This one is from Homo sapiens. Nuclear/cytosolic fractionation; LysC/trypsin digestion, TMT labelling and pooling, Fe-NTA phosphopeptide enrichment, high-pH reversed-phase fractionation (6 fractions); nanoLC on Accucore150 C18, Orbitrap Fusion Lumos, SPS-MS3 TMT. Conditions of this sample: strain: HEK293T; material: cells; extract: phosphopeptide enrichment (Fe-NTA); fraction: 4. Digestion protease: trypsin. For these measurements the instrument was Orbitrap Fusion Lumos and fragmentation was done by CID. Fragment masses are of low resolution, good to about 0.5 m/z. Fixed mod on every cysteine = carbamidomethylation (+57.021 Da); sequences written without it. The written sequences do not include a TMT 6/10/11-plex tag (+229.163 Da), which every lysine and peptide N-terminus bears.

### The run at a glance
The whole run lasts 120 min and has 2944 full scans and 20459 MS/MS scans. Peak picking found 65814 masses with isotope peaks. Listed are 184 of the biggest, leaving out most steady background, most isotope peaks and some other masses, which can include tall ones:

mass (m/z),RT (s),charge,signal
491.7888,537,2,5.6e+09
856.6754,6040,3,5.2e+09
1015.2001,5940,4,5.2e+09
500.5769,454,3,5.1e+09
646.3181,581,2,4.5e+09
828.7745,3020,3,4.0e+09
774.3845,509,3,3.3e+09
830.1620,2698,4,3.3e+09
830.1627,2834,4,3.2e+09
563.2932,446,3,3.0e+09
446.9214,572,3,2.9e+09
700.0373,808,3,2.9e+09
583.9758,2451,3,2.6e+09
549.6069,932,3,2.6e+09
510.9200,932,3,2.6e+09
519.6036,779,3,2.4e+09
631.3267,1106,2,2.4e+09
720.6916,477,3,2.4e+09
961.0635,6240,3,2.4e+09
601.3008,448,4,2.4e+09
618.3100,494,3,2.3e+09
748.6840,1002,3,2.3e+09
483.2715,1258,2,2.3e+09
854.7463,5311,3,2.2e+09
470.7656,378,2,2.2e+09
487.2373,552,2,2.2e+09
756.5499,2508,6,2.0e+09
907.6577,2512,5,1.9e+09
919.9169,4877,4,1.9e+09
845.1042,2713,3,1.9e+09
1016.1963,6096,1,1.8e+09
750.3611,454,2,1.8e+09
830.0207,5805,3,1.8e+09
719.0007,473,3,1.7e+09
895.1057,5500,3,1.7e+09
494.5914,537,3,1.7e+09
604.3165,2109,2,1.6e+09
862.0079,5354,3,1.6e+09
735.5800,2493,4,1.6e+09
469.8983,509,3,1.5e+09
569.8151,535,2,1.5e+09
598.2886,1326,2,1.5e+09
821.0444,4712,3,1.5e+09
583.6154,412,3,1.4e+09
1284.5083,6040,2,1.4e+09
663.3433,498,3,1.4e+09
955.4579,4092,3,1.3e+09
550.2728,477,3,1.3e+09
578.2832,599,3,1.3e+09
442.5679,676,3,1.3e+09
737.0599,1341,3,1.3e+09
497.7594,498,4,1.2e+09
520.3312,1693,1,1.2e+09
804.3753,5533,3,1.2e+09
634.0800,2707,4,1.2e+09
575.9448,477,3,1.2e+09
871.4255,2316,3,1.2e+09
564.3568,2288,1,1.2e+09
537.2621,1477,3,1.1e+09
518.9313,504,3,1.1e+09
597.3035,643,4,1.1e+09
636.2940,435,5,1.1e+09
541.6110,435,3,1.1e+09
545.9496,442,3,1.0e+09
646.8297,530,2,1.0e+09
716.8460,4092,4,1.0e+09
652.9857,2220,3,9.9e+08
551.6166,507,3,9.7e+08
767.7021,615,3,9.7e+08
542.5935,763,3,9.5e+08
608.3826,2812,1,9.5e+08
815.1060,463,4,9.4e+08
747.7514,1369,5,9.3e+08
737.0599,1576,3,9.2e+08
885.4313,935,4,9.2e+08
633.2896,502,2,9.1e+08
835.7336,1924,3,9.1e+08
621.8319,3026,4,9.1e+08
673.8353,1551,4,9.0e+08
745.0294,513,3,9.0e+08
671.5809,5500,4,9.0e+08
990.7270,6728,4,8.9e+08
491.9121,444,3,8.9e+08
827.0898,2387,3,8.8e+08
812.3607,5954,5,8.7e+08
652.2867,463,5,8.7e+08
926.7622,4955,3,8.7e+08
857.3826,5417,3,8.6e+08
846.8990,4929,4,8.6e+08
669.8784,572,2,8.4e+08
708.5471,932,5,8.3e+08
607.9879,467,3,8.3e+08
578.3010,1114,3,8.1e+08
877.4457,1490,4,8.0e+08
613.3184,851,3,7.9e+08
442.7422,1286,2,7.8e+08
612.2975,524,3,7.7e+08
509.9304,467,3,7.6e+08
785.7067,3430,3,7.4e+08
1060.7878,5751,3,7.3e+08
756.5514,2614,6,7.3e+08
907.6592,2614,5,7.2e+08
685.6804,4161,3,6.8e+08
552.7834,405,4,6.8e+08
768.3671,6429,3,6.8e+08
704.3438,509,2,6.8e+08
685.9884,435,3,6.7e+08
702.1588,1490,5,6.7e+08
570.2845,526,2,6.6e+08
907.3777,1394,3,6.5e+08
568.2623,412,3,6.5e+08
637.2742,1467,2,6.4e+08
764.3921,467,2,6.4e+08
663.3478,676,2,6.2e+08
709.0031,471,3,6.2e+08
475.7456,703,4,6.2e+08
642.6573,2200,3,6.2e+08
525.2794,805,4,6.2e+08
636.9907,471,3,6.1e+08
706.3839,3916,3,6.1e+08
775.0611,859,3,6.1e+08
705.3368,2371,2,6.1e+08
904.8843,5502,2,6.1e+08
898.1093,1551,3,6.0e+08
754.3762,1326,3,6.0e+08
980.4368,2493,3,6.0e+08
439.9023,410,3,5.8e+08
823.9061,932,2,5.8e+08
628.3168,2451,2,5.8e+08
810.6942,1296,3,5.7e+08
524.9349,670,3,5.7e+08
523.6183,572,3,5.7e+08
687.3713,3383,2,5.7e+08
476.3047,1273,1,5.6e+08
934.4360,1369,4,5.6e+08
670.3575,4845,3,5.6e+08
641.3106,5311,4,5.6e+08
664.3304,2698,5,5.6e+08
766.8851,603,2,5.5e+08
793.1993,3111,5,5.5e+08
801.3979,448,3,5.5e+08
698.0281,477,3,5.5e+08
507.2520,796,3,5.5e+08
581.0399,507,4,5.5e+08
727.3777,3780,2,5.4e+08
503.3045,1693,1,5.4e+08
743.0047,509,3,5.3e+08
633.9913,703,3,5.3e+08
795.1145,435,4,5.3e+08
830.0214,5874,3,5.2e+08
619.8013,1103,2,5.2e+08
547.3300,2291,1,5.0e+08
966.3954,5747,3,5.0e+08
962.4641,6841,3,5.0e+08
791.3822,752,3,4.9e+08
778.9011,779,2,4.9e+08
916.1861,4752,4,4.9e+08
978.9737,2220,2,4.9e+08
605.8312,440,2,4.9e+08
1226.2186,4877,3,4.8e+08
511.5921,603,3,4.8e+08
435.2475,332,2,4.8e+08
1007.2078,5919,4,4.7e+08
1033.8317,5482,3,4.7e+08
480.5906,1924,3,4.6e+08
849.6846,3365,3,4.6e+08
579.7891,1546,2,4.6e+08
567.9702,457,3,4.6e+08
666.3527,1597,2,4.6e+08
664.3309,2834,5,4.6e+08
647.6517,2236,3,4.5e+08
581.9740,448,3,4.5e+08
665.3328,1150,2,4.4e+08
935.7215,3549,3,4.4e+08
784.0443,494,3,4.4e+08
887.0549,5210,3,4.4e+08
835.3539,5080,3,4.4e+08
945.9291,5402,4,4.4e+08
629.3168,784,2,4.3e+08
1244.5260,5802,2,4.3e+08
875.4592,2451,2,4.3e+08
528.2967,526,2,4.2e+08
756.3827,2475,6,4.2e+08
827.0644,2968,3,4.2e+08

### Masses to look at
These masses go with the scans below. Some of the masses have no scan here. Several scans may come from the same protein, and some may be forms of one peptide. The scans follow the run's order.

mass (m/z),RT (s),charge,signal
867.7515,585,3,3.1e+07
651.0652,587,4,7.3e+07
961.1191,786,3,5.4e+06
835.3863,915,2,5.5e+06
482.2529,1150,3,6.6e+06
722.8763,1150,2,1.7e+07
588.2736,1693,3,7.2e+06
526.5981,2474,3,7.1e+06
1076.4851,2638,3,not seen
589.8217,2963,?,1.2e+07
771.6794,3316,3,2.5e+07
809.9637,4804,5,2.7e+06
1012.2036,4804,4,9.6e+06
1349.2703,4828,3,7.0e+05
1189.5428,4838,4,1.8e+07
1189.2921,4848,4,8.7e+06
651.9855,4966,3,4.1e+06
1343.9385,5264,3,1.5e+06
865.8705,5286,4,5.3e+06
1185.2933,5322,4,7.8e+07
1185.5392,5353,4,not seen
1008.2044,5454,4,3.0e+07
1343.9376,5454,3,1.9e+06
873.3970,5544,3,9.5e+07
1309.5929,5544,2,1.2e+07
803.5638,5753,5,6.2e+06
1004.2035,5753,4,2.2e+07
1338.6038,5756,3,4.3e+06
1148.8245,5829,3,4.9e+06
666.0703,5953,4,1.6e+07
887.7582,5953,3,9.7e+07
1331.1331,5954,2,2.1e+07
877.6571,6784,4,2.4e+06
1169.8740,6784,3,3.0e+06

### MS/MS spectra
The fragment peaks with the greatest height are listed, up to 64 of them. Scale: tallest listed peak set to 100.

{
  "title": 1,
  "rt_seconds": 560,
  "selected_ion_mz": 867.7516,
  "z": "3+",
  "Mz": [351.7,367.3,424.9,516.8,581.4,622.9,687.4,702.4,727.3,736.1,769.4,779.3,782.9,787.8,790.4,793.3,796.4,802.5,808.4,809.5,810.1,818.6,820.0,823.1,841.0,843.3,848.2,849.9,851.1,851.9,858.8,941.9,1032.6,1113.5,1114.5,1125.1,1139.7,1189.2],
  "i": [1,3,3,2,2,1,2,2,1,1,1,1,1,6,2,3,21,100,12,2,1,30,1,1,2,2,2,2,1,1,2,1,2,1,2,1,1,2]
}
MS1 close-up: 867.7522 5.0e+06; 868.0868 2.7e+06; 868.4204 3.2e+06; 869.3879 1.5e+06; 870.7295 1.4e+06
Best hit: KDQSDET(ph)S(ph)EDDKK
Reliability: 0.95
Protein: Transcriptional regulator ATRX (ATRX, P46100)
Peak identities: 367.3 y2++ | 424.9 y3++ | 516.8 b5++ | 702.4 b2+ | 802.5 a3+ | 843.3 y9++ | 1032.6 b5+

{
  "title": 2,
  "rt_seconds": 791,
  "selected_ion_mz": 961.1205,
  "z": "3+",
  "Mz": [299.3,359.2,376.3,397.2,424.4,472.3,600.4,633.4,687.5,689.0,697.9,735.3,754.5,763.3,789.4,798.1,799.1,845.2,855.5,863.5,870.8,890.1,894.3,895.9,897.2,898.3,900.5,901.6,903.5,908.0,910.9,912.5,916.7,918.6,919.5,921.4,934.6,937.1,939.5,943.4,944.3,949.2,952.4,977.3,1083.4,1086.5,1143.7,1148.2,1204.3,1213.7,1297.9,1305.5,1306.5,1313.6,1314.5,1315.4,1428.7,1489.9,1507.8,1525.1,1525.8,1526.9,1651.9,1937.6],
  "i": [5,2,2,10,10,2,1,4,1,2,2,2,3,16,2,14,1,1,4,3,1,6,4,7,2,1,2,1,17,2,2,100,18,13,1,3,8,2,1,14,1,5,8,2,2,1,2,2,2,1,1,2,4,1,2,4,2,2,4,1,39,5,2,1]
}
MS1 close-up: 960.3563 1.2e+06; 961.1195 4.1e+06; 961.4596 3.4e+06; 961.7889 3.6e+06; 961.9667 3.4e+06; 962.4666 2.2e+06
Best hit: EIQSGSSSS(ph)DAEESSEDNKK
Reliability: 0.70
Also possible: EIQSGSSS(ph)SDAEESSEDNKK (prob. 0.10)
Protein: Transcriptional regulator ATRX (ATRX, P46100), if the peptide is right
Peak identities under the best match: 424.4 y3++ | 633.4 y7++ | 697.9 y8++ | 735.3 b12-H2O++ | 798.1 y10++ | 855.5 y11++ | 890.1 y12-H3PO4++ | 895.9 b15++ | 918.6 b7+ | 919.5 b7+ isotope | 1204.3 b19-H3PO4++

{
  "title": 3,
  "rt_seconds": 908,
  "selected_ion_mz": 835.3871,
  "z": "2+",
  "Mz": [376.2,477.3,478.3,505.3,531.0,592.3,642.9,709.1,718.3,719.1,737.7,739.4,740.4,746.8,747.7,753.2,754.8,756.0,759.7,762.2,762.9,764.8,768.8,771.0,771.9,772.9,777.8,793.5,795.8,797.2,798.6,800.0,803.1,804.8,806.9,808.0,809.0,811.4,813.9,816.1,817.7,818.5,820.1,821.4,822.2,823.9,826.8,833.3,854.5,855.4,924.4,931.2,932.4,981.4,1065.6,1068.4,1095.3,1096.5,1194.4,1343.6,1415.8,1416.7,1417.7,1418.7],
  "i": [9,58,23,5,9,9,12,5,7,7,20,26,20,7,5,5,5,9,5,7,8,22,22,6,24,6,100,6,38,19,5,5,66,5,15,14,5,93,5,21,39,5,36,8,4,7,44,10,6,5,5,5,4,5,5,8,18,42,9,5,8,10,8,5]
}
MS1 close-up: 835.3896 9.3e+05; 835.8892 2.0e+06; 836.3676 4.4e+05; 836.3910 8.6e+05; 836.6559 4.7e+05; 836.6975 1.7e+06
Best hit: SSTS(ph)GSDFDTK
Reliability: 0.60
Also possible: SS(ph)TSGSDFDTK (prob. 0.15); S(ph)STSGSDFDTK (prob. 0.10); SST(ph)SGSDFDTK (prob. 0.10)
Protein: Transcriptional regulator ATRX (ATRX, P46100)
Peak identities under the best match: 376.2 y1+ or a2+ | 477.3 y2+ or a3+ | 505.3 b3+ | 592.3 y3+ | 718.3 b6-H3PO4+ | 739.4 y4+ | 816.1 b6+ | 826.8 prec-H2O++ | 833.3 b7-H3PO4+ | 854.5 y5+ | 924.4 y6-NH3+ | 931.2 b7+ | 981.4 y7-NH3+ | 1095.3 b9-H3PO4+

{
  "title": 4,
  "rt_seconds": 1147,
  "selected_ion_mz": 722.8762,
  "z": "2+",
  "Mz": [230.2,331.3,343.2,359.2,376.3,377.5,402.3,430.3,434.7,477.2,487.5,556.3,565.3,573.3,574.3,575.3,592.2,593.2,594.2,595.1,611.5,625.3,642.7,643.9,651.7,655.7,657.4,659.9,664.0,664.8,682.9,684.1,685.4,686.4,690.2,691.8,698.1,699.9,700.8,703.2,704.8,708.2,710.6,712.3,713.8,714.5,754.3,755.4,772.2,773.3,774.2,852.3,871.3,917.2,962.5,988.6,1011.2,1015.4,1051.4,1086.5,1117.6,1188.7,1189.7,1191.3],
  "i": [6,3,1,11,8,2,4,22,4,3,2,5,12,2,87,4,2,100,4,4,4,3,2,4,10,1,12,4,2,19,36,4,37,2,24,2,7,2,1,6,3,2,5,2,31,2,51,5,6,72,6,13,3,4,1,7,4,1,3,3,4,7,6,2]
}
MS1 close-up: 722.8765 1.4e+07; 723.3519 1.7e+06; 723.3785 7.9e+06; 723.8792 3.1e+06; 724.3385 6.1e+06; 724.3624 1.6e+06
Best hit: EAYPT(ph)PTK
Reliability: 0.99
Protein: Oxysterol-binding protein-related protein 8 (OSBPL8, Q9BZF1)
Peak identities: 331.3 a1+ | 359.2 b1+ | 376.3 y1+ | 402.3 a2+ | 430.3 b2+ | 477.2 y2+ | 556.3 y3-H2O+ | 565.3 a3+ | 574.3 y3+ | 593.2 b3+ | 594.2 b3+ isotope | 657.4 y4-H3PO4+ | 690.2 b4+ | 713.8 prec-H2O++ | 754.3 y5-H3PO4+ | 773.3 b5-H3PO4+ | 774.2 b5-H3PO4+ isotope | 852.3 y5+ | 871.3 b5+ | 988.6 y7-H3PO4+ | 1051.4 b7-H2O+ | 1086.5 y7+

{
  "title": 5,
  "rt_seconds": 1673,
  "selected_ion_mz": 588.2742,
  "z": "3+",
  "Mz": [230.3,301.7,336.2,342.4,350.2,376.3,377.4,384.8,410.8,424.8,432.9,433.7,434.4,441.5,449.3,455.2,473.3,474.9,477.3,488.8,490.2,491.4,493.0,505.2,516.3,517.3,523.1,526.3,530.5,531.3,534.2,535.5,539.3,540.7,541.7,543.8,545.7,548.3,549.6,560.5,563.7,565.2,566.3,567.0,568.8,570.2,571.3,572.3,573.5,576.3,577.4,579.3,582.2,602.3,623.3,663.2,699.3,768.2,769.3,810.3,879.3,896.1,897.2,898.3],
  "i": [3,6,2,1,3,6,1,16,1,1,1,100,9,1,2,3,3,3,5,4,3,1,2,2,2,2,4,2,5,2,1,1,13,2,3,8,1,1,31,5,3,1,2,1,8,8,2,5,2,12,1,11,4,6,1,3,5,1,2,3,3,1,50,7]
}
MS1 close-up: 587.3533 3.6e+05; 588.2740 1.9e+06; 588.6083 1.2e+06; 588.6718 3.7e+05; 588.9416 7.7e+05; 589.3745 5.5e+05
Best hit: CTGDFSPS(ph)PEK
Reliability: 0.99
Protein: Protein TASOR 2 (TASOR2, Q5VWN6)
Peak identities: 301.7 y3++ | 376.3 y1+ | 377.4 y1+ isotope | 384.8 y5-H3PO4++ | 433.7 y5++ | 477.3 y6++ | 505.2 y2+ | 602.3 y3+ | 663.2 b4+ | 769.3 y4+ | 810.3 b5+ | 897.2 b6+ | 898.3 b6+ isotope

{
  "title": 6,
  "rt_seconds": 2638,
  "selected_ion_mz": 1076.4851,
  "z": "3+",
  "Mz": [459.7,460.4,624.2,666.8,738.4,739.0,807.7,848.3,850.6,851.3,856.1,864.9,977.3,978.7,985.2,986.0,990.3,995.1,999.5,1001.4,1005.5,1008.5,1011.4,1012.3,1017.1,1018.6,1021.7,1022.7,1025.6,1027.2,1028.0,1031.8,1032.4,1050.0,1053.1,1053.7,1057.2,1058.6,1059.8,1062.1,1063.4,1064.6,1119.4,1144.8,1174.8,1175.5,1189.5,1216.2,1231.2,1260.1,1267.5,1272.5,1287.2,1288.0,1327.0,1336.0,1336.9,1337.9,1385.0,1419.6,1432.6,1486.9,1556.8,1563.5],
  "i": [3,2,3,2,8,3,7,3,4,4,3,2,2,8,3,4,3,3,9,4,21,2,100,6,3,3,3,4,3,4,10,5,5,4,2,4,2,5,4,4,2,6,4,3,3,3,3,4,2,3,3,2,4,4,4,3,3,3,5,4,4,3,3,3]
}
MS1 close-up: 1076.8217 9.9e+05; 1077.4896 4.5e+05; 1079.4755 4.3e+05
Best hit: GYSSPEPDIQDS(ph)S(ph)GSEAQSVKPSTR
Reliability: 0.20
Also possible: GYSSPEPDIQDS(ph)SGSEAQS(ph)VKPSTR (prob. 0.15); GYSSPEPDIQDSS(ph)GSEAQS(ph)VKPSTR (prob. 0.10); GYSSPEPDIQDSSGS(ph)EAQS(ph)VKPSTR (prob. 0.10)
Protein: Oxysterol-binding protein-related protein 8 (OSBPL8, Q9BZF1), if the peptide is right
Peak identities under the best match: 460.4 y4+ | 738.4 y12++ | 850.6 b6+ | 999.5 b17-H3PO4++ | 1175.5 b9+ | 1189.5 y19++

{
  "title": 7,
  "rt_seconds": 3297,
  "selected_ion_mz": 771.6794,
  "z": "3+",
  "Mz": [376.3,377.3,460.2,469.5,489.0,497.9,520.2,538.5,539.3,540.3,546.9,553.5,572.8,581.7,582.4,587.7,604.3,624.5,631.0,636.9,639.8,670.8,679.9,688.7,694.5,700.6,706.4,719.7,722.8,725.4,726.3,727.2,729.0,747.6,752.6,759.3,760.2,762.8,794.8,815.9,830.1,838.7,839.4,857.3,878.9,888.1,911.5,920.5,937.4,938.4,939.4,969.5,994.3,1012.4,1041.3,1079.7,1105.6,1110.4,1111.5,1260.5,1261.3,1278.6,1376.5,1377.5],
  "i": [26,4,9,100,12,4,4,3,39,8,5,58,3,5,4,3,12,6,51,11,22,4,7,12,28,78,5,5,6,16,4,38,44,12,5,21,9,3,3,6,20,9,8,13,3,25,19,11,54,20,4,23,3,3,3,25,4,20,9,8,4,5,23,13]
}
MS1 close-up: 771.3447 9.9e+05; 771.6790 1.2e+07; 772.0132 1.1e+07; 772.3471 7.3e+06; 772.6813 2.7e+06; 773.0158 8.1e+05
Best hit: ATSS(ph)SNPSS(ph)PAPDWYK
Reliability: 0.50
Also possible: ATS(ph)SSNPSS(ph)PAPDWYK (prob. 0.20); AT(ph)SSSNPSS(ph)PAPDWYK (prob. 0.10); ATSSS(ph)NPSS(ph)PAPDWYK (prob. 0.10)
Protein: Transcriptional regulator ATRX (ATRX, P46100)
Peak identities under the best match: 376.3 y1+ | 377.3 y1+ isotope | 469.5 y5++ | 539.3 y2+ | 540.3 y2+ isotope | 553.5 y7++ | 587.7 y8-H3PO4++ | 604.3 b10-H3PO4++ | 636.9 y8++ | 639.8 b11-H3PO4++ | 688.7 b11++ or b12-H3PO4++ | 725.4 y3+ | 726.3 y3+ isotope | 729.0 y10++ | 759.3 b6-H3PO4+ | 760.2 b6-H3PO4+ isotope | 794.8 b13++ | 838.7 b14-H3PO4++ | 857.3 b6+ | 878.9 b14-H2O++ | 888.1 b14++ | 920.5 b15-H3PO4++ or y5-NH3+ | 937.4 y5+ | 938.4 y5+ isotope | 969.5 b15++ | 1041.3 b8+ | 1105.6 y7+ | 1110.4 b9-H3PO4+ | 1111.5 b9-H3PO4+ isotope | 1278.6 b11-H3PO4+ | 1376.5 b11+ | 1377.5 b11+ isotope

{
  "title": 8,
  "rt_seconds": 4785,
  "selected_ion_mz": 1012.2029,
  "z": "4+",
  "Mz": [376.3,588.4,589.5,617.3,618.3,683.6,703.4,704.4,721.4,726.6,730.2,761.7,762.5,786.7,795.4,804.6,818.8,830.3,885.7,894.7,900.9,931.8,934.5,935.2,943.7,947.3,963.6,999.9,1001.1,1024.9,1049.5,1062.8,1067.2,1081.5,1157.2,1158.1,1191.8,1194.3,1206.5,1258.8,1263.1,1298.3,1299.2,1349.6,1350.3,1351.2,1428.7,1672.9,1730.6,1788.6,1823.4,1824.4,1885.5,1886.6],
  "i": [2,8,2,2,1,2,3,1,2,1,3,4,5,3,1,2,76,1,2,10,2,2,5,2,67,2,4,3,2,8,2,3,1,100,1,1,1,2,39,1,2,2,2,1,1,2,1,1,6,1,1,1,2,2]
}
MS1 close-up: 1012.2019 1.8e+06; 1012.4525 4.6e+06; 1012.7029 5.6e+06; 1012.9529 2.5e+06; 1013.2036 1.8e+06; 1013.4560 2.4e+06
Best hit: M(ox)LPHAPGVQM(ox)QAIPEDAIPEES(ph)GDEDEDDPDK
Reliability: 0.98
Protein: Histone deacetylase 1 (HDAC1, Q13547)
Peak identities: 588.4 y3+ | 589.5 y3+ isotope | 703.4 y4+ | 704.4 y4+ isotope | 818.8 b13++ or y5+ | 894.7 y14-H3PO4++ | 943.7 y14++ | 999.9 y15++ | 1024.9 b17++ | 1062.8 y7+ | 1081.5 b18++ | 1206.5 y19++

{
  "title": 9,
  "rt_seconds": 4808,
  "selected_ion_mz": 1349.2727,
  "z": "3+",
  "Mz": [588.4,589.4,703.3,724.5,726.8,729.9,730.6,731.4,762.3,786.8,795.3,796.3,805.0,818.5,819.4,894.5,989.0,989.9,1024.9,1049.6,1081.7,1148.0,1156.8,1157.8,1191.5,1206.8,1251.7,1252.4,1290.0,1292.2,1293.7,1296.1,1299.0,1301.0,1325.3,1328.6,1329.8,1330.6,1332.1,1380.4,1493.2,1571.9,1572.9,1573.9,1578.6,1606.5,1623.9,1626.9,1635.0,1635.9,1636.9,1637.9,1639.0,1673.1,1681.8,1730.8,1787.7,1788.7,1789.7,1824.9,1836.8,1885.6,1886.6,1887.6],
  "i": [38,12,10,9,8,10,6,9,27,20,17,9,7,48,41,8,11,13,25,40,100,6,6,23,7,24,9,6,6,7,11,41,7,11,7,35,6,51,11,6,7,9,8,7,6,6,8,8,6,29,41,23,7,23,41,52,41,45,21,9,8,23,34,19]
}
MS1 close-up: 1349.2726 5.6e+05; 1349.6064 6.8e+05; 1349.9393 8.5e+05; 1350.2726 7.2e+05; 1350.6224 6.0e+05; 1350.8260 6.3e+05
Same neutral mass as scan 8, in a different charge state and at about the same time. Shared peaks include scan 8's b17++, y3+ and y4+.
Best hit: M(ox)LPHAPGVQM(ox)QAIPEDAIPEES(ph)GDEDEDDPDK
Reliability: 0.90
Protein: Histone deacetylase 1 (HDAC1, Q13547)
Peak identities: 588.4 y3+ | 589.4 y3+ isotope | 703.3 y4+ | 724.5 b4+ | 726.8 b11++ | 762.3 b12++ | 818.5 y5+ | 894.5 y14-H3PO4++ | 989.0 b16++ | 1024.9 b17++ | 1157.8 y18++ | 1191.5 y8+ | 1493.2 b25++ | 1635.9 b13+ | 1787.7 y14-H3PO4+ | 1788.7 y13+ | 1789.7 y13+ isotope | 1885.6 y14+

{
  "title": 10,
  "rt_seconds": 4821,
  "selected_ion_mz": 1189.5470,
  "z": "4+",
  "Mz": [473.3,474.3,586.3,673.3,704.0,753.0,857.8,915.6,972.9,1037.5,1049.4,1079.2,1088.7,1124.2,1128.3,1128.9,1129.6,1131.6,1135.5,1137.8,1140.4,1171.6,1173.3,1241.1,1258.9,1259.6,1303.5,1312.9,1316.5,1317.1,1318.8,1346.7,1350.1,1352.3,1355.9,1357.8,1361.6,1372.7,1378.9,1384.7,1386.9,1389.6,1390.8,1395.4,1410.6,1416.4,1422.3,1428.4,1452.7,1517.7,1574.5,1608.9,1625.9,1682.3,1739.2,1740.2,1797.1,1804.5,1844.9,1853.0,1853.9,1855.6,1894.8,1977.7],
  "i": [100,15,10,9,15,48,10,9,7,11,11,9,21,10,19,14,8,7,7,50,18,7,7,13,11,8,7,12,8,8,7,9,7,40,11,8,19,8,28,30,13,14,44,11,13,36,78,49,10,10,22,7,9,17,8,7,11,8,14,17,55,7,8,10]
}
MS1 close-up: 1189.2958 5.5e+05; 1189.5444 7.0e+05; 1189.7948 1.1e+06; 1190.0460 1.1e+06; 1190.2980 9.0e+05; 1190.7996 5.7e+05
Best hit: YVES(ph)DDEKPLDDETVNEDASNENSENDITM(ox)QSLPK selected as M+1
Reliability: 0.75
Also possible: Y(ph)VESDDEKPLDDETVNEDASNENSENDITM(ox)QSLPK selected as M+1 (prob. 0.20)
Protein: Transcriptional regulator ATRX (ATRX, P46100)
Peak identities under the best match: 473.3 y2+ | 586.3 y3+ | 673.3 y4+ | 704.0 b8-H3PO4++ | 753.0 b8++ | 915.6 b11++ | 972.9 b12++ | 1037.5 b13++ | 1049.4 b7-H3PO4+ or y7+ | 1088.7 b15-H3PO4++ | 1137.8 b15++ | 1241.1 y20++ | 1258.9 b17++ | 1303.5 b19-H3PO4++ | 1316.5 b18++ | 1346.7 b20-H3PO4++ | 1352.3 b19++ | 1378.9 y32+++ | 1386.9 b20-H2O++ | 1452.7 b21++ | 1574.5 b23++ | 1608.9 b24-H2O++ | 1625.9 y27++ | 1682.3 b25++ | 1739.2 b26++ | 1797.1 b27++ | 1804.5 y28++ or b28-H3PO4++ | 1894.8 b29-H2O++ | 1977.7 b30++

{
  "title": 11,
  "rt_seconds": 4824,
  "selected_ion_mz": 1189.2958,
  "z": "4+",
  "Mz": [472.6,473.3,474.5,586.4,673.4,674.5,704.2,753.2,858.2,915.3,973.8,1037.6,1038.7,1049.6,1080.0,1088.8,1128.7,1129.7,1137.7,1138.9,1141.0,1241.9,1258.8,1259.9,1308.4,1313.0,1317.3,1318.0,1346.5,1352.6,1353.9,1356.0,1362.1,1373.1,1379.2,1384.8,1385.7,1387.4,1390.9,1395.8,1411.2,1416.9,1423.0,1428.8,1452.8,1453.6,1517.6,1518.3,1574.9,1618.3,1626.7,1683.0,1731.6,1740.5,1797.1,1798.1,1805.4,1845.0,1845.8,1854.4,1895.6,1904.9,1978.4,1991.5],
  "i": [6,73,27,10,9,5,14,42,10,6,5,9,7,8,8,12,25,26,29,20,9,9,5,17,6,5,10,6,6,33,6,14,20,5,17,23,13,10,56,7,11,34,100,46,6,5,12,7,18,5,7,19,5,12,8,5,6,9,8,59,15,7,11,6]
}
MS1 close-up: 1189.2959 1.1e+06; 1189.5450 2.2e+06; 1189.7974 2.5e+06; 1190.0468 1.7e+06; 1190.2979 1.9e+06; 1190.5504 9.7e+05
Best hit: YVES(ph)DDEKPLDDETVNEDASNENSENDITM(ox)QSLPK
Reliability: 0.85
Also possible: Y(ph)VESDDEKPLDDETVNEDASNENSENDITM(ox)QSLPK (prob. 0.10)
Protein: Transcriptional regulator ATRX (ATRX, P46100)
Peak identities under the best match: 473.3 y2+ | 474.5 y2+ isotope | 586.4 y3+ | 673.4 y4+ | 674.5 y4+ isotope | 704.2 b8-H3PO4++ | 753.2 b8++ | 858.2 b10++ | 915.3 b11++ | 1037.6 b13++ | 1049.6 y7+ | 1088.8 b15-H3PO4++ | 1137.7 b15++ | 1346.5 b20-H3PO4++ | 1352.6 b19++ | 1395.8 b20++ | 1452.8 b21++ | 1517.6 b22++ | 1797.1 b27++

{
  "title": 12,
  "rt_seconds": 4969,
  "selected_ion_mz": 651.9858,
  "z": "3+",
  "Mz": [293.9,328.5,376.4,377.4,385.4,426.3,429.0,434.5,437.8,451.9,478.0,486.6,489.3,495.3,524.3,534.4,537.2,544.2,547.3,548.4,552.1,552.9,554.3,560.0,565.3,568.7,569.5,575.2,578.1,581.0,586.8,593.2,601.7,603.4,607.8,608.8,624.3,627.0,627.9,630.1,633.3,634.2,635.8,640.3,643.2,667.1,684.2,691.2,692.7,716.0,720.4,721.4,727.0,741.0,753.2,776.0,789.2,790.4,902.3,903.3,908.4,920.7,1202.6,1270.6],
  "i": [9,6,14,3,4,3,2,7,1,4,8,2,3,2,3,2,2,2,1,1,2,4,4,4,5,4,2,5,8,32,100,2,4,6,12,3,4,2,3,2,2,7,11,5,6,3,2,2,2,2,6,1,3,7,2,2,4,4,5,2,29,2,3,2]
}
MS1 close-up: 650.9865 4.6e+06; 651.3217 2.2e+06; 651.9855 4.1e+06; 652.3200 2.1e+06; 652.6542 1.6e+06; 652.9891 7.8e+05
Best hit: LT(ph)PVS(ph)LSNS(ph)PIK
Reliability: 0.90
Protein: Transcriptional regulator ATRX (ATRX, P46100)
Peak identities: 293.9 y3++ | 328.5 y4-H3PO4++ | 376.4 y1+ | 385.4 y5-H3PO4++ | 426.3 b2-H3PO4+ | 429.0 y6-H3PO4++ | 434.5 y5++ | 451.9 b6-H3PO4++ | 478.0 y6++ | 489.3 y2+ | 495.3 b7-H3PO4++ | 524.3 b2+ | 534.4 y7++ | 586.8 y3+ | 603.4 b3-H2O+ | 635.8 b9-H3PO4++ | 667.1 y10-H3PO4++ | 720.4 b4+ | 721.4 b4+ isotope | 741.0 b11-H3PO4++ | 1270.6 b9-H3PO4+

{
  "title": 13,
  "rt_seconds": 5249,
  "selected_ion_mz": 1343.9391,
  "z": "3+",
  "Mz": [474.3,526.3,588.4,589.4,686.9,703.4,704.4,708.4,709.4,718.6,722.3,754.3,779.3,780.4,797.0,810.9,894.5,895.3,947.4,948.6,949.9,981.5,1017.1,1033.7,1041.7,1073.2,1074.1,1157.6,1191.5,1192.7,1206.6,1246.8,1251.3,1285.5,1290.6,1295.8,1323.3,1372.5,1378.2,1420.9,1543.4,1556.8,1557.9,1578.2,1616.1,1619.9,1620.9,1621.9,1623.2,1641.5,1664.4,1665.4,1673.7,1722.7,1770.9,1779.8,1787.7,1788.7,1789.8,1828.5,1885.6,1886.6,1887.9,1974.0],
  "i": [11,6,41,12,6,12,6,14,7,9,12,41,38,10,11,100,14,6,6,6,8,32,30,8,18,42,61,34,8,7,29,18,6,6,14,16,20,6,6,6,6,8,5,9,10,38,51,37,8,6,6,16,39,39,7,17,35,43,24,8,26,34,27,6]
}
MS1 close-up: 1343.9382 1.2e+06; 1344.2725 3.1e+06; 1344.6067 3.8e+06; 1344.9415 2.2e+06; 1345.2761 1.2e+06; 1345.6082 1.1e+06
Relative to scan 8, this peptide measures about 15.99 Da lighter. The peaks in common include scan 8's y3+ and y4+. Moved by the same mass, divided by the ion's charge: that scan's b18++ to 1073.2.
Best hit: MLPHAPGVQM(ox)QAIPEDAIPEES(ph)GDEDEDDPDK
Reliability: 0.85
Protein: Histone deacetylase 1 (HDAC1, Q13547)
Peak identities: 588.4 y3+ | 589.4 y3+ isotope | 703.4 y4+ | 704.4 y4+ isotope | 708.4 b4+ | 709.4 b4+ isotope | 718.6 b11++ | 754.3 b12++ | 779.3 b5+ | 780.4 b5+ isotope | 810.9 b13++ | 894.5 y14-H3PO4++ | 947.4 y6+ | 1073.2 b18++ | 1157.6 y18++ | 1191.5 y8+ | 1192.7 y8+ isotope | 1285.5 b22-H3PO4++ | 1290.6 b10-NH3+ | 1619.9 b13+ | 1641.5 y12-H2O+ | 1664.4 b28++ | 1787.7 y14-H3PO4+ | 1788.7 y13+ | 1789.8 y13+ isotope | 1885.6 y14+ | 1886.6 y14+ isotope

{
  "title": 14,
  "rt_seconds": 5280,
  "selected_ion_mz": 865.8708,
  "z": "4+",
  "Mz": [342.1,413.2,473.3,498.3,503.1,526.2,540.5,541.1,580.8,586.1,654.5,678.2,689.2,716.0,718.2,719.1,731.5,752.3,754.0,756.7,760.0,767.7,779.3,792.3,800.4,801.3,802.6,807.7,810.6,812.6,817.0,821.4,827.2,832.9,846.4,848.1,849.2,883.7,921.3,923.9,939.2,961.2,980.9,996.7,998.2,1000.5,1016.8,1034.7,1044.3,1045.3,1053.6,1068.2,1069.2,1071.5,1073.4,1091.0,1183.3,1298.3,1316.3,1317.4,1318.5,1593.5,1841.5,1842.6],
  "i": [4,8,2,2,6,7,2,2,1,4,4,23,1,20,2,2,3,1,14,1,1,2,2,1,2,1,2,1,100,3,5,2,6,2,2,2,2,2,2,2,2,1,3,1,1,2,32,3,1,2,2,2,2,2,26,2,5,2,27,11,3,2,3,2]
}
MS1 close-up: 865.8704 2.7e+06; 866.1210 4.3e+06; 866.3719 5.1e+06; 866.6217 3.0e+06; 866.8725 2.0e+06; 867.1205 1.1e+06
Against scan 13, the neutral mass is about 569.34 Da lighter. The peaks in common include that scan's b12++, b13++ and b18++. Moved by the same mass: scan 13's y14+ to 1316.3 (y11+ here).
Best hit: MLPHAPGVQM(ox)QAIPEDAIPEES(ph)GDEDEDD
Reliability: 0.75
Also possible: M(ox)LPHAPGVQMQAIPEDAIPEES(ph)GDEDEDD (prob. 0.15)
Protein: Histone deacetylase 1 (HDAC1, Q13547)
Peak identities under the best match: 654.5 b10++ | 719.1 y6-H2O+ | 754.0 b12++ | 810.6 b13++ | 980.9 b16++ | 1016.8 b17++ | 1073.4 b18++ | 1298.3 y11-H2O+ | 1316.3 y11+ | 1317.4 y11+ isotope | 1841.5 y16+ | 1842.6 y16+ isotope

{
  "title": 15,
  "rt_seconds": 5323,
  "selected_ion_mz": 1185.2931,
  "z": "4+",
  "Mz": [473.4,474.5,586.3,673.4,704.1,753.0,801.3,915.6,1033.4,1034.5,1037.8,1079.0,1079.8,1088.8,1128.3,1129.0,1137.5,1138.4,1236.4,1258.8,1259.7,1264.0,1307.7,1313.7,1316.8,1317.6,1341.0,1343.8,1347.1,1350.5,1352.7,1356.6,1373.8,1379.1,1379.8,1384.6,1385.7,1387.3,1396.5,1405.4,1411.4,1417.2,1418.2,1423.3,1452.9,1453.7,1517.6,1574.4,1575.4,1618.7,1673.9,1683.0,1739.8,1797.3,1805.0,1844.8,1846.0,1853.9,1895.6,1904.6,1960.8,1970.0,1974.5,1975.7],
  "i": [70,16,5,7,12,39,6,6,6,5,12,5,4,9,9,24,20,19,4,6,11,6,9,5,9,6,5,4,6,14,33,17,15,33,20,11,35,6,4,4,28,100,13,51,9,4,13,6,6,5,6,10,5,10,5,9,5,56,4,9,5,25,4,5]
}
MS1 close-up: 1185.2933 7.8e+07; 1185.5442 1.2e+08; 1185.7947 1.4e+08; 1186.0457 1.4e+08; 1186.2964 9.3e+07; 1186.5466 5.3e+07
Relative to scan 11, this peptide measures about 16.01 Da lighter. Recurring here: that scan's b13++, b15++, b21++, b22++, y2+, y3+ and y4+.
Best hit: YVES(ph)DDEKPLDDETVNEDASNENSENDITMQSLPK
Reliability: 0.60
Also possible: Y(ph)VESDDEKPLDDETVNEDASNENSENDITMQSLPK (prob. 0.15); YVESDDEKPLDDET(ph)VNEDASNENSENDITMQSLPK (prob. 0.10)
Protein: Transcriptional regulator ATRX (ATRX, P46100)
Peak identities under the best match: 473.4 y2+ | 474.5 y2+ isotope | 586.3 y3+ | 673.4 y4+ | 704.1 b8-H3PO4++ | 753.0 b8++ or y11++ | 1037.8 b13++ | 1088.8 b15-H3PO4++ | 1137.5 b15++ | 1307.7 b18-H2O++ | 1316.8 b18++ | 1347.1 b20-H3PO4++ | 1452.9 b21++ | 1517.6 b22++ | 1574.4 b23++ | 1844.8 b28-NH3++ or b28-H2O++

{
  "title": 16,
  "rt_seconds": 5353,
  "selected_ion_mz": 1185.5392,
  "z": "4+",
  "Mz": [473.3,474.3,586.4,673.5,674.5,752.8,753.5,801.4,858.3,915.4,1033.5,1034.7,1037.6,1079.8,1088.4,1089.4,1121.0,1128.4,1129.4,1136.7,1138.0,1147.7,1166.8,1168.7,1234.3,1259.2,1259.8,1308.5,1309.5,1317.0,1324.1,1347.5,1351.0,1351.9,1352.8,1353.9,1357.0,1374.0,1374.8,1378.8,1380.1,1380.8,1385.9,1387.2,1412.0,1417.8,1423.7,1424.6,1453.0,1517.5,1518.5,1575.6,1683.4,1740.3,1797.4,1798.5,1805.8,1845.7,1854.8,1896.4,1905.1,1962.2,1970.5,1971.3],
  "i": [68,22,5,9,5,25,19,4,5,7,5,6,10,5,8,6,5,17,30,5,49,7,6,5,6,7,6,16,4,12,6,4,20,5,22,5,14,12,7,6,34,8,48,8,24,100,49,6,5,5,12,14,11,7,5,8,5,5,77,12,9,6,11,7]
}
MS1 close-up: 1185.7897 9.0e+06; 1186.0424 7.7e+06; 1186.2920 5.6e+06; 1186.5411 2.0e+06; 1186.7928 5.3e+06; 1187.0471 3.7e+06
Best hit: Y(ph)VESDDEKPLDDETVNEDASNENSEN(deam)DITMQSLPK
Reliability: 0.40
Also possible: Y(ph)VESDDEKPLDDETVN(deam)EDASNENSENDITMQSLPK (prob. 0.20); Y(ph)VESDDEKPLDDETVNEDASN(deam)ENSENDITMQSLPK (prob. 0.10); Y(ph)VESDDEKPLDDETVNEDASNEN(deam)SENDITMQSLPK (prob. 0.05)
Protein: Transcriptional regulator ATRX (ATRX, P46100), if the peptide is right
Peak identities under the best match: 473.3 y2+ | 474.3 y2+ isotope | 586.4 y3+ | 673.5 y4+ | 674.5 y4+ isotope | 752.8 b8++ | 1033.5 y7+ | 1037.6 b13++ | 1129.4 b7-H2O+ | 1138.0 b15++ | 1147.7 b7+ | 1259.2 b17++ | 1317.0 b18++ | 1453.0 b21++ | 1517.5 b22++

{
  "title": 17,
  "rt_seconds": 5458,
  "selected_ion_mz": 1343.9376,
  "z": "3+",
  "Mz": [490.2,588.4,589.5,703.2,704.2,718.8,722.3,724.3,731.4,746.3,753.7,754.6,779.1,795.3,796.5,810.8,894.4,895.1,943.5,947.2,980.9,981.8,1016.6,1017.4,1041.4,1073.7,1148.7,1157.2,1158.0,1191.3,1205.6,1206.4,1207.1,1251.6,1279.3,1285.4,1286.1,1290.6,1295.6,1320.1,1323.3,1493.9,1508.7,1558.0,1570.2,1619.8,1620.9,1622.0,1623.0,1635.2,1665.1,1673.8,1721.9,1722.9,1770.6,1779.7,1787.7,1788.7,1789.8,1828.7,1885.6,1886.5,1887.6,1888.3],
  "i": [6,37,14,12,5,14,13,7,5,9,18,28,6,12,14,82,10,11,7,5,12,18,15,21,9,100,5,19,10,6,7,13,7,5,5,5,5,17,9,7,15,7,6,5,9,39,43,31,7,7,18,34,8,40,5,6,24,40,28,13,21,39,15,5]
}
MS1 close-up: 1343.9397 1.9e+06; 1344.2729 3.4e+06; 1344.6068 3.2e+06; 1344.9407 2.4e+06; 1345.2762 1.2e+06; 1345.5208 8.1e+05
Same precursor as scan 13, but 3 min later. A modification may sit on another residue here, which would move the fragments between the two sites. Recurring here: that scan's b13+, b13++, y3+, y4+, y6+, y8+, y13+ and y14+.
Best hit: M(ox)LPHAPGVQMQAIPEDAIPEES(ph)GDEDEDDPDK
Reliability: 0.95
Protein: Histone deacetylase 1 (HDAC1, Q13547)
Peak identities: 490.2 b2+ | 588.4 y3+ | 589.5 y3+ isotope | 703.2 y4+ | 704.2 y4+ isotope | 718.8 b11++ | 724.3 b4+ | 753.7 b12++ | 795.3 b5+ | 810.8 b13++ | 894.4 y14-H3PO4++ | 895.1 y13++ | 943.5 y14++ | 947.2 y6+ | 980.9 b16++ | 1016.6 b17++ | 1157.2 y19-H3PO4++ or y18++ | 1191.3 y8+ | 1206.4 y19++ | 1285.4 b22-H3PO4++ | 1290.6 b10-NH3+ | 1558.0 b27-H3PO4++ | 1619.8 b13+ | 1620.9 b13+ isotope | 1787.7 y14-H3PO4+ | 1788.7 y13+ | 1789.8 y13+ isotope | 1885.6 y14+

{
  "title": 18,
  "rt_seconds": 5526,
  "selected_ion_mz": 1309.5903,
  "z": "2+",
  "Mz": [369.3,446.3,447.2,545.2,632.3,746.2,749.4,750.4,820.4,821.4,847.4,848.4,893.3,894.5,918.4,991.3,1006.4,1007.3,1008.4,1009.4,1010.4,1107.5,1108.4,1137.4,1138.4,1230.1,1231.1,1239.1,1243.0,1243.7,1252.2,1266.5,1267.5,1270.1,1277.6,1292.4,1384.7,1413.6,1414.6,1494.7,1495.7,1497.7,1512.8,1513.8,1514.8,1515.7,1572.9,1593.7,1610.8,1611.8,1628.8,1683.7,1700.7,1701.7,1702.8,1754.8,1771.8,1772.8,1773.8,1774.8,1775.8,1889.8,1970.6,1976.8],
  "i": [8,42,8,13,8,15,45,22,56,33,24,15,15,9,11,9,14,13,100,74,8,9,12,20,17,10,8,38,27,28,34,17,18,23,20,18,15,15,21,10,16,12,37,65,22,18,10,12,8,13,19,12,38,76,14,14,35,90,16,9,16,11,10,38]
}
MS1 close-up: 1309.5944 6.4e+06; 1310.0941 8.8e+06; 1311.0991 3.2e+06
Best hit: TDVSNFDEEFTGEAPTLS(ph)PPR
Reliability: 0.85
Also possible: TDVSNFDEEFTGEAPT(ph)LSPPR (prob. 0.15)
Protein: Serine/threonine-protein kinase N1 (PKN1, Q16512)
Peak identities under the best match: 369.3 y3+ | 446.3 b2+ | 447.2 b2+ isotope | 545.2 b3+ | 632.3 b4+ | 746.2 b5+ | 749.4 y7-H3PO4+ | 820.4 y8-H3PO4+ | 821.4 y8-H3PO4+ isotope | 847.4 y7+ | 848.4 y7+ isotope | 893.3 b6+ | 894.5 b6+ isotope | 918.4 y8+ | 991.3 b7-NH3+ | 1006.4 y10-H3PO4+ | 1008.4 b7+ | 1009.4 b7+ isotope | 1107.5 y11-H3PO4+ | 1137.4 b8+ | 1138.4 b8+ isotope | 1266.5 b9+ | 1413.6 b10+ | 1497.7 b11-NH3+ | 1512.8 y14-H3PO4+ | 1593.7 y14-NH3+ | 1610.8 y14+ | 1683.7 b13-NH3+ | 1700.7 b13+ | 1754.8 b14-NH3+ | 1771.8 b14+

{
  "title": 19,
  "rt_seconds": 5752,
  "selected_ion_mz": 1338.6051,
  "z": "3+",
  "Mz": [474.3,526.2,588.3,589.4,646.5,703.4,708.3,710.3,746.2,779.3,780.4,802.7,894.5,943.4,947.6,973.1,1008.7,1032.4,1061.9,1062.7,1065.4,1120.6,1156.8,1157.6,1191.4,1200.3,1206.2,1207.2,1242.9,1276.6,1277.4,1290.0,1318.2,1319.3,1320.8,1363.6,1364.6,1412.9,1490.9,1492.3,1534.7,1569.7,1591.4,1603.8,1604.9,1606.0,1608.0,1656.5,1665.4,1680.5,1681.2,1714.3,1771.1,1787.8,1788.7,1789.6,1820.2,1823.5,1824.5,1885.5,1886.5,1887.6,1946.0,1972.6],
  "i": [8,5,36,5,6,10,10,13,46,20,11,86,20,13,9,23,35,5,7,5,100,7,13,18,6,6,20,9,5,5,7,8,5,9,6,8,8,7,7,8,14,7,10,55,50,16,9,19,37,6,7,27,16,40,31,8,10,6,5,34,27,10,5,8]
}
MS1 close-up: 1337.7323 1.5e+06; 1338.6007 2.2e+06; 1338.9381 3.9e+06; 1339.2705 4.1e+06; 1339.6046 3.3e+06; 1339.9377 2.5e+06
Relative to scan 17, this peptide measures about 16.00 Da lighter. Recurring here: scan 17's y3+, y4+, y6+, y8+, y14+, y14++ and y19++. Moved by the same mass, divided by the ion's charge: that scan's b4+ to 708.3, b5+ to 779.3, b12++ to 746.2, b13+ to 1603.8, b13++ to 802.7.
Best hit: MLPHAPGVQMQAIPEDAIPEES(ph)GDEDEDDPDK
Reliability: 0.99
Protein: Histone deacetylase 1 (HDAC1, Q13547)
Peak identities: 588.3 y3+ | 589.4 y3+ isotope | 646.5 b10++ | 703.4 y4+ | 708.3 b4+ | 710.3 b11++ | 746.2 b12++ | 779.3 b5+ | 780.4 b5+ isotope | 802.7 b13++ | 894.5 y14-H3PO4++ | 943.4 y14++ | 947.6 y6+ | 973.1 b16++ | 1008.7 b17++ | 1032.4 b8+ | 1065.4 b18++ | 1157.6 y18++ | 1191.4 y8+ | 1206.2 y19++ | 1242.9 b21++ | 1277.4 b22-H3PO4++ | 1363.6 y10+ | 1364.6 y10+ isotope | 1490.9 b12+ | 1603.8 b13+ | 1604.9 b13+ isotope | 1656.5 b28++ | 1771.1 y30++ or b31-H3PO4++ | 1787.8 y14-H3PO4+ | 1820.2 b31++ | 1885.5 y14+ | 1886.5 y14+ isotope

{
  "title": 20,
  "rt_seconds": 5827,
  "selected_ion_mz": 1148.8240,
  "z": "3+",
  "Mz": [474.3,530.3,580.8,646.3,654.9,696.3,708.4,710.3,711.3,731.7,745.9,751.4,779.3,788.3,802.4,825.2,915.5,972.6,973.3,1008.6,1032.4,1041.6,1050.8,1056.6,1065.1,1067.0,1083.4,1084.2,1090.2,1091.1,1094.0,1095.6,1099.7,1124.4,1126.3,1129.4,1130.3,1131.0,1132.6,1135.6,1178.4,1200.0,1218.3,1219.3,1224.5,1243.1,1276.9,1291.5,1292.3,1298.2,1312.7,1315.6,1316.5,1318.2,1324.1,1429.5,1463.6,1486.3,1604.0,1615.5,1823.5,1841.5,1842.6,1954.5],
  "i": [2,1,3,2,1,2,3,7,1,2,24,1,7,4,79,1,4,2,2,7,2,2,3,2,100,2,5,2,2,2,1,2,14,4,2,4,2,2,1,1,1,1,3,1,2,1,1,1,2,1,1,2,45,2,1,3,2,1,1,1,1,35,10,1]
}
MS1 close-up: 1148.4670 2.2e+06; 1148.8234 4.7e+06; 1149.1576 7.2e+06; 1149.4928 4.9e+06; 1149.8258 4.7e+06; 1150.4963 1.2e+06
Relative to scan 19, the neutral mass is about 569.34 Da lighter. Shared peaks include that scan's b4+, b5+, b10++, b11++, b12++, b13++, b17++ and b18++. Moved by the same mass: that scan's y14+ to 1316.5 (y11+ here).
Best hit: MLPHAPGVQMQAIPEDAIPEES(ph)GDEDEDD
Reliability: 0.99
Protein: Histone deacetylase 1 (HDAC1, Q13547)
Peak identities: 580.8 b9++ | 646.3 b10++ | 708.4 b4+ | 710.3 b11++ | 745.9 b12++ | 779.3 b5+ | 802.4 b13++ | 1008.6 b17++ | 1065.1 b18++ | 1090.2 y9+ | 1091.1 y9+ isotope | 1218.3 y11-H3PO4+ | 1316.5 y11+ | 1429.5 y12+ | 1841.5 y16+ | 1842.6 y16+ isotope

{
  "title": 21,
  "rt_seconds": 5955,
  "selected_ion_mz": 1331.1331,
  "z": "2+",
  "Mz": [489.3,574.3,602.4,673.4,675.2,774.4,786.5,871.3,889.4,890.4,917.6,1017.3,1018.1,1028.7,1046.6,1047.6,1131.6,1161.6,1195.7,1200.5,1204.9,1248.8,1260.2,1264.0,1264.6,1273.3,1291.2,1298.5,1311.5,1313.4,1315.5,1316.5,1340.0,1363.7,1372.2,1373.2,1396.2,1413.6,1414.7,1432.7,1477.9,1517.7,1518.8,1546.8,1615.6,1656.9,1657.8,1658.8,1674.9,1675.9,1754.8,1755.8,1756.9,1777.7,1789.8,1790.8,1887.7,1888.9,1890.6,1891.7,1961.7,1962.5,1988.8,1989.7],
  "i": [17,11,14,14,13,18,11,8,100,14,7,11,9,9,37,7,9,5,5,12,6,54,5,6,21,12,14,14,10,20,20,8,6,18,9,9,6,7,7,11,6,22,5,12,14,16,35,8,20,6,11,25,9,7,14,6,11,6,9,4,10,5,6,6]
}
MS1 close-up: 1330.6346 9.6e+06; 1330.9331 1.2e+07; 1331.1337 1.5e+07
Best hit: QSETVDQNS(ph)DSDEMLAILK
Reliability: 0.99
Protein: Transcriptional regulator ATRX (ATRX, P46100)
Peak identities: 489.3 y2+ | 574.3 b3+ | 602.4 y3+ | 673.4 y4+ | 675.2 b4+ | 774.4 b5+ | 786.5 y5+ | 871.3 b6-H2O+ | 889.4 b6+ | 890.4 b6+ isotope | 917.6 y6+ | 1046.6 y7+ | 1047.6 y7+ isotope | 1131.6 b8+ | 1161.6 y8+ | 1200.5 b9-H3PO4+ | 1248.8 y9+ | 1298.5 b9+ | 1315.5 b10-H3PO4+ | 1316.5 b10-H3PO4+ isotope | 1363.7 y10+ | 1413.6 b10+ | 1414.7 b10+ isotope | 1432.7 y11-H3PO4+ | 1517.7 b12-H3PO4+ | 1518.8 b12-H3PO4+ isotope | 1546.8 y12-H3PO4+ | 1615.6 b12+ | 1674.9 y13-H3PO4+ | 1675.9 y13-H3PO4+ isotope | 1754.8 y13-H2O+ | 1755.8 y13-NH3+ | 1756.9 y13-NH3+ isotope | 1777.7 b14-H3PO4+ | 1789.8 y14-H3PO4+ | 1790.8 y14-H3PO4+ isotope | 1887.7 y14+ | 1961.7 b16-H3PO4+ | 1962.5 b16-H3PO4+ isotope | 1988.8 b15+ | 1989.7 b15+ isotope

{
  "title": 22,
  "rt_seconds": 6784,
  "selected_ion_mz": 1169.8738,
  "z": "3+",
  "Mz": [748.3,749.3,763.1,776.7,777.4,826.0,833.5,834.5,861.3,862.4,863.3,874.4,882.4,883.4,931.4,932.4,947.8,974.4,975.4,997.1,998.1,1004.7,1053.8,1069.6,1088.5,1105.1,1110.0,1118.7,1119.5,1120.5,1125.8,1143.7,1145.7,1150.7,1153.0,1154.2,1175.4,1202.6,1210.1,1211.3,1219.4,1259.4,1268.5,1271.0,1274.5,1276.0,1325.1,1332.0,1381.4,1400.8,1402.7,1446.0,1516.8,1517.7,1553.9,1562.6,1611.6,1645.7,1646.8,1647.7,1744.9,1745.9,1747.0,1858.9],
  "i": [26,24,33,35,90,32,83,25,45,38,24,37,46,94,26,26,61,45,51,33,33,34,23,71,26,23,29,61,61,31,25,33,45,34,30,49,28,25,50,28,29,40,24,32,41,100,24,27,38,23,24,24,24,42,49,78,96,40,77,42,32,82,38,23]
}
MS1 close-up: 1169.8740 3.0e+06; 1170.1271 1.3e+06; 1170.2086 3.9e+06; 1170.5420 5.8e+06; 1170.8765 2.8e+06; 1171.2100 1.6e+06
Best hit: CGLGQENS(ph)DNEHLVENEVSLLLEESDLR
Reliability: 0.99
Protein: Transcriptional regulator ATRX (ATRX, P46100)
Peak identities: 748.3 y6+ | 826.0 b12++ | 833.5 b13-H3PO4++ | 861.3 y7+ | 874.4 b6+ | 882.4 b13++ | 932.4 b14++ | 974.4 y8+ | 1004.7 b16-H3PO4++ | 1053.8 b16++ or y18-H2O++ | 1118.7 b18-H3PO4++ | 1268.5 y22-H3PO4++ | 1332.0 b22-H3PO4++ | 1402.7 y12+ | 1446.0 y24++ | 1516.8 y13+ | 1645.7 y14+ | 1744.9 y15+

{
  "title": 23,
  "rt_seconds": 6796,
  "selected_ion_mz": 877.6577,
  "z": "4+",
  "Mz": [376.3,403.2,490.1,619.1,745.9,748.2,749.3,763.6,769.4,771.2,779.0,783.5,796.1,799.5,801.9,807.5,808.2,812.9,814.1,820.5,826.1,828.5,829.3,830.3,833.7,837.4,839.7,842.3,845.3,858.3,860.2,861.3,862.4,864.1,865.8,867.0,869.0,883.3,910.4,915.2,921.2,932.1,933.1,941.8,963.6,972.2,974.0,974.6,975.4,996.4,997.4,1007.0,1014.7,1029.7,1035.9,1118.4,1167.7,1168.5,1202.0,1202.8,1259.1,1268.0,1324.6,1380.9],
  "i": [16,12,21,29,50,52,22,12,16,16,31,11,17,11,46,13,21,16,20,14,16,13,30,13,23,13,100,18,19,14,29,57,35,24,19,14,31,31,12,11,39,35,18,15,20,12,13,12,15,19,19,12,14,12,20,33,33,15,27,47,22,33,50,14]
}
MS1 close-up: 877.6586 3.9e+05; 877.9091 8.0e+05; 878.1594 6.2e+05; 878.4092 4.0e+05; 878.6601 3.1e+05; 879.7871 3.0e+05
The same neutral mass as scan 22, at another charge and at about the same time. Shared peaks include that scan's b14++, y6+, y7+ and y8+.
Best hit: CGLGQENS(ph)DNEHLVENEVSLLLEESDLR
Reliability: 0.75
Also possible: CGLGQENSDNEHLVENEVS(ph)LLLEESDLR (prob. 0.15)
Protein: Transcriptional regulator ATRX (ATRX, P46100)
Peak identities under the best match: 403.2 y3+ | 490.1 y4+ | 619.1 y5+ | 748.2 y6+ | 749.3 y6+ isotope | 861.3 y7+ | 862.4 y7+ isotope | 883.3 b14-H3PO4++ | 932.1 b14++ | 974.6 y8+ | 996.4 b15++ | 1118.4 b18-H3PO4++ or b17++ | 1167.7 b18++ | 1202.0 b19-H2O++ | 1268.0 b20++ | 1380.9 b22++

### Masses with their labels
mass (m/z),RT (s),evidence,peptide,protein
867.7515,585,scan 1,KDQSDET(ph)S(ph)EDDKK,ATRX
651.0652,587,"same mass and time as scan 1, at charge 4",KDQSDET(ph)S(ph)EDDKK,ATRX
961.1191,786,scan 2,EIQSGSSSS(ph)DAEESSEDNKK (uncertain),"ATRX, if the peptide is right"
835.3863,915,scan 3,SSTS(ph)GSDFDTK (site uncertain),ATRX
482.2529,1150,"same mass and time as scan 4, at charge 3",EAYPT(ph)PTK,OSBPL8
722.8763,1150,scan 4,EAYPT(ph)PTK,OSBPL8
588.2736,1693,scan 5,CTGDFSPS(ph)PEK,TASOR2
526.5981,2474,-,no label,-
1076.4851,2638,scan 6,GYSSPEPDIQDS(ph)S(ph)GSEAQSVKPSTR (only a guess),"OSBPL8, if the peptide is right"
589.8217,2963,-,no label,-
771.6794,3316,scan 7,ATSS(ph)SNPSS(ph)PAPDWYK (site uncertain),ATRX
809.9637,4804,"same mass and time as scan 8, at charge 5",M(ox)LPHAPGVQM(ox)QAIPEDAIPEES(ph)GDEDEDDPDK,HDAC1
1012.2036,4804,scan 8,M(ox)LPHAPGVQM(ox)QAIPEDAIPEES(ph)GDEDEDDPDK,HDAC1
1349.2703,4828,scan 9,M(ox)LPHAPGVQM(ox)QAIPEDAIPEES(ph)GDEDEDDPDK,HDAC1
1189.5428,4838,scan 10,YVES(ph)DDEKPLDDETVNEDASNENSENDITM(ox)QSLPK selected as M+1 (site uncertain),ATRX
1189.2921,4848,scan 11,YVES(ph)DDEKPLDDETVNEDASNENSENDITM(ox)QSLPK (site uncertain),ATRX
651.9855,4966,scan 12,LT(ph)PVS(ph)LSNS(ph)PIK,ATRX
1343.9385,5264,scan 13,MLPHAPGVQM(ox)QAIPEDAIPEES(ph)GDEDEDDPDK,HDAC1
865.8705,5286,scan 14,MLPHAPGVQM(ox)QAIPEDAIPEES(ph)GDEDEDD (site uncertain),HDAC1
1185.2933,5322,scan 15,YVES(ph)DDEKPLDDETVNEDASNENSENDITMQSLPK (site uncertain),ATRX
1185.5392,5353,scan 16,Y(ph)VESDDEKPLDDETVNEDASNENSEN(deam)DITMQSLPK (only a guess),"ATRX, if the peptide is right"
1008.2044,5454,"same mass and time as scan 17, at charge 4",M(ox)LPHAPGVQMQAIPEDAIPEES(ph)GDEDEDDPDK,HDAC1
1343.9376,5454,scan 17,M(ox)LPHAPGVQMQAIPEDAIPEES(ph)GDEDEDDPDK,HDAC1
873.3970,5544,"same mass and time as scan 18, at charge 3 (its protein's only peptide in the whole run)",TDVSNFDEEFTGEAPTLS(ph)PPR (site uncertain),PKN1 (rests on one peptide)
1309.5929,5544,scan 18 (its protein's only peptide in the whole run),TDVSNFDEEFTGEAPTLS(ph)PPR (site uncertain),PKN1 (rests on one peptide)
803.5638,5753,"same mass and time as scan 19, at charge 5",MLPHAPGVQMQAIPEDAIPEES(ph)GDEDEDDPDK,HDAC1
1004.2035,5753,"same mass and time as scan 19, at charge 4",MLPHAPGVQMQAIPEDAIPEES(ph)GDEDEDDPDK,HDAC1
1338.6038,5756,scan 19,MLPHAPGVQMQAIPEDAIPEES(ph)GDEDEDDPDK,HDAC1
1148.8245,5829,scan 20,MLPHAPGVQMQAIPEDAIPEES(ph)GDEDEDD,HDAC1
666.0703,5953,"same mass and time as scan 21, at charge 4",QSETVDQNS(ph)DSDEMLAILK,ATRX
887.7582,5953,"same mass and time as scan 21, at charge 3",QSETVDQNS(ph)DSDEMLAILK,ATRX
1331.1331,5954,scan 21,QSETVDQNS(ph)DSDEMLAILK,ATRX
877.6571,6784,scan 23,CGLGQENS(ph)DNEHLVENEVSLLLEESDLR (site uncertain),ATRX
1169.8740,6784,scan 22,CGLGQENS(ph)DNEHLVENEVSLLLEESDLR,ATRX

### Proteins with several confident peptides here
- Scans 1, 3, 7, 10, 11, 12, 15, 21, 22 and 23: 7 peptides of Transcriptional regulator ATRX (ATRX, P46100). These scans cover residues 89-123, 590-601, 627-654, 721-739, 783-793, 971-983 and 1988-2003 of its 2492 residues. Scans 2 and 16 may belong here too.
- Scans 8, 9, 13, 14, 17, 19 and 20: 2 peptides of Histone deacetylase 1 (HDAC1, Q13547). These scans cover residues 372-403 of its 482 residues.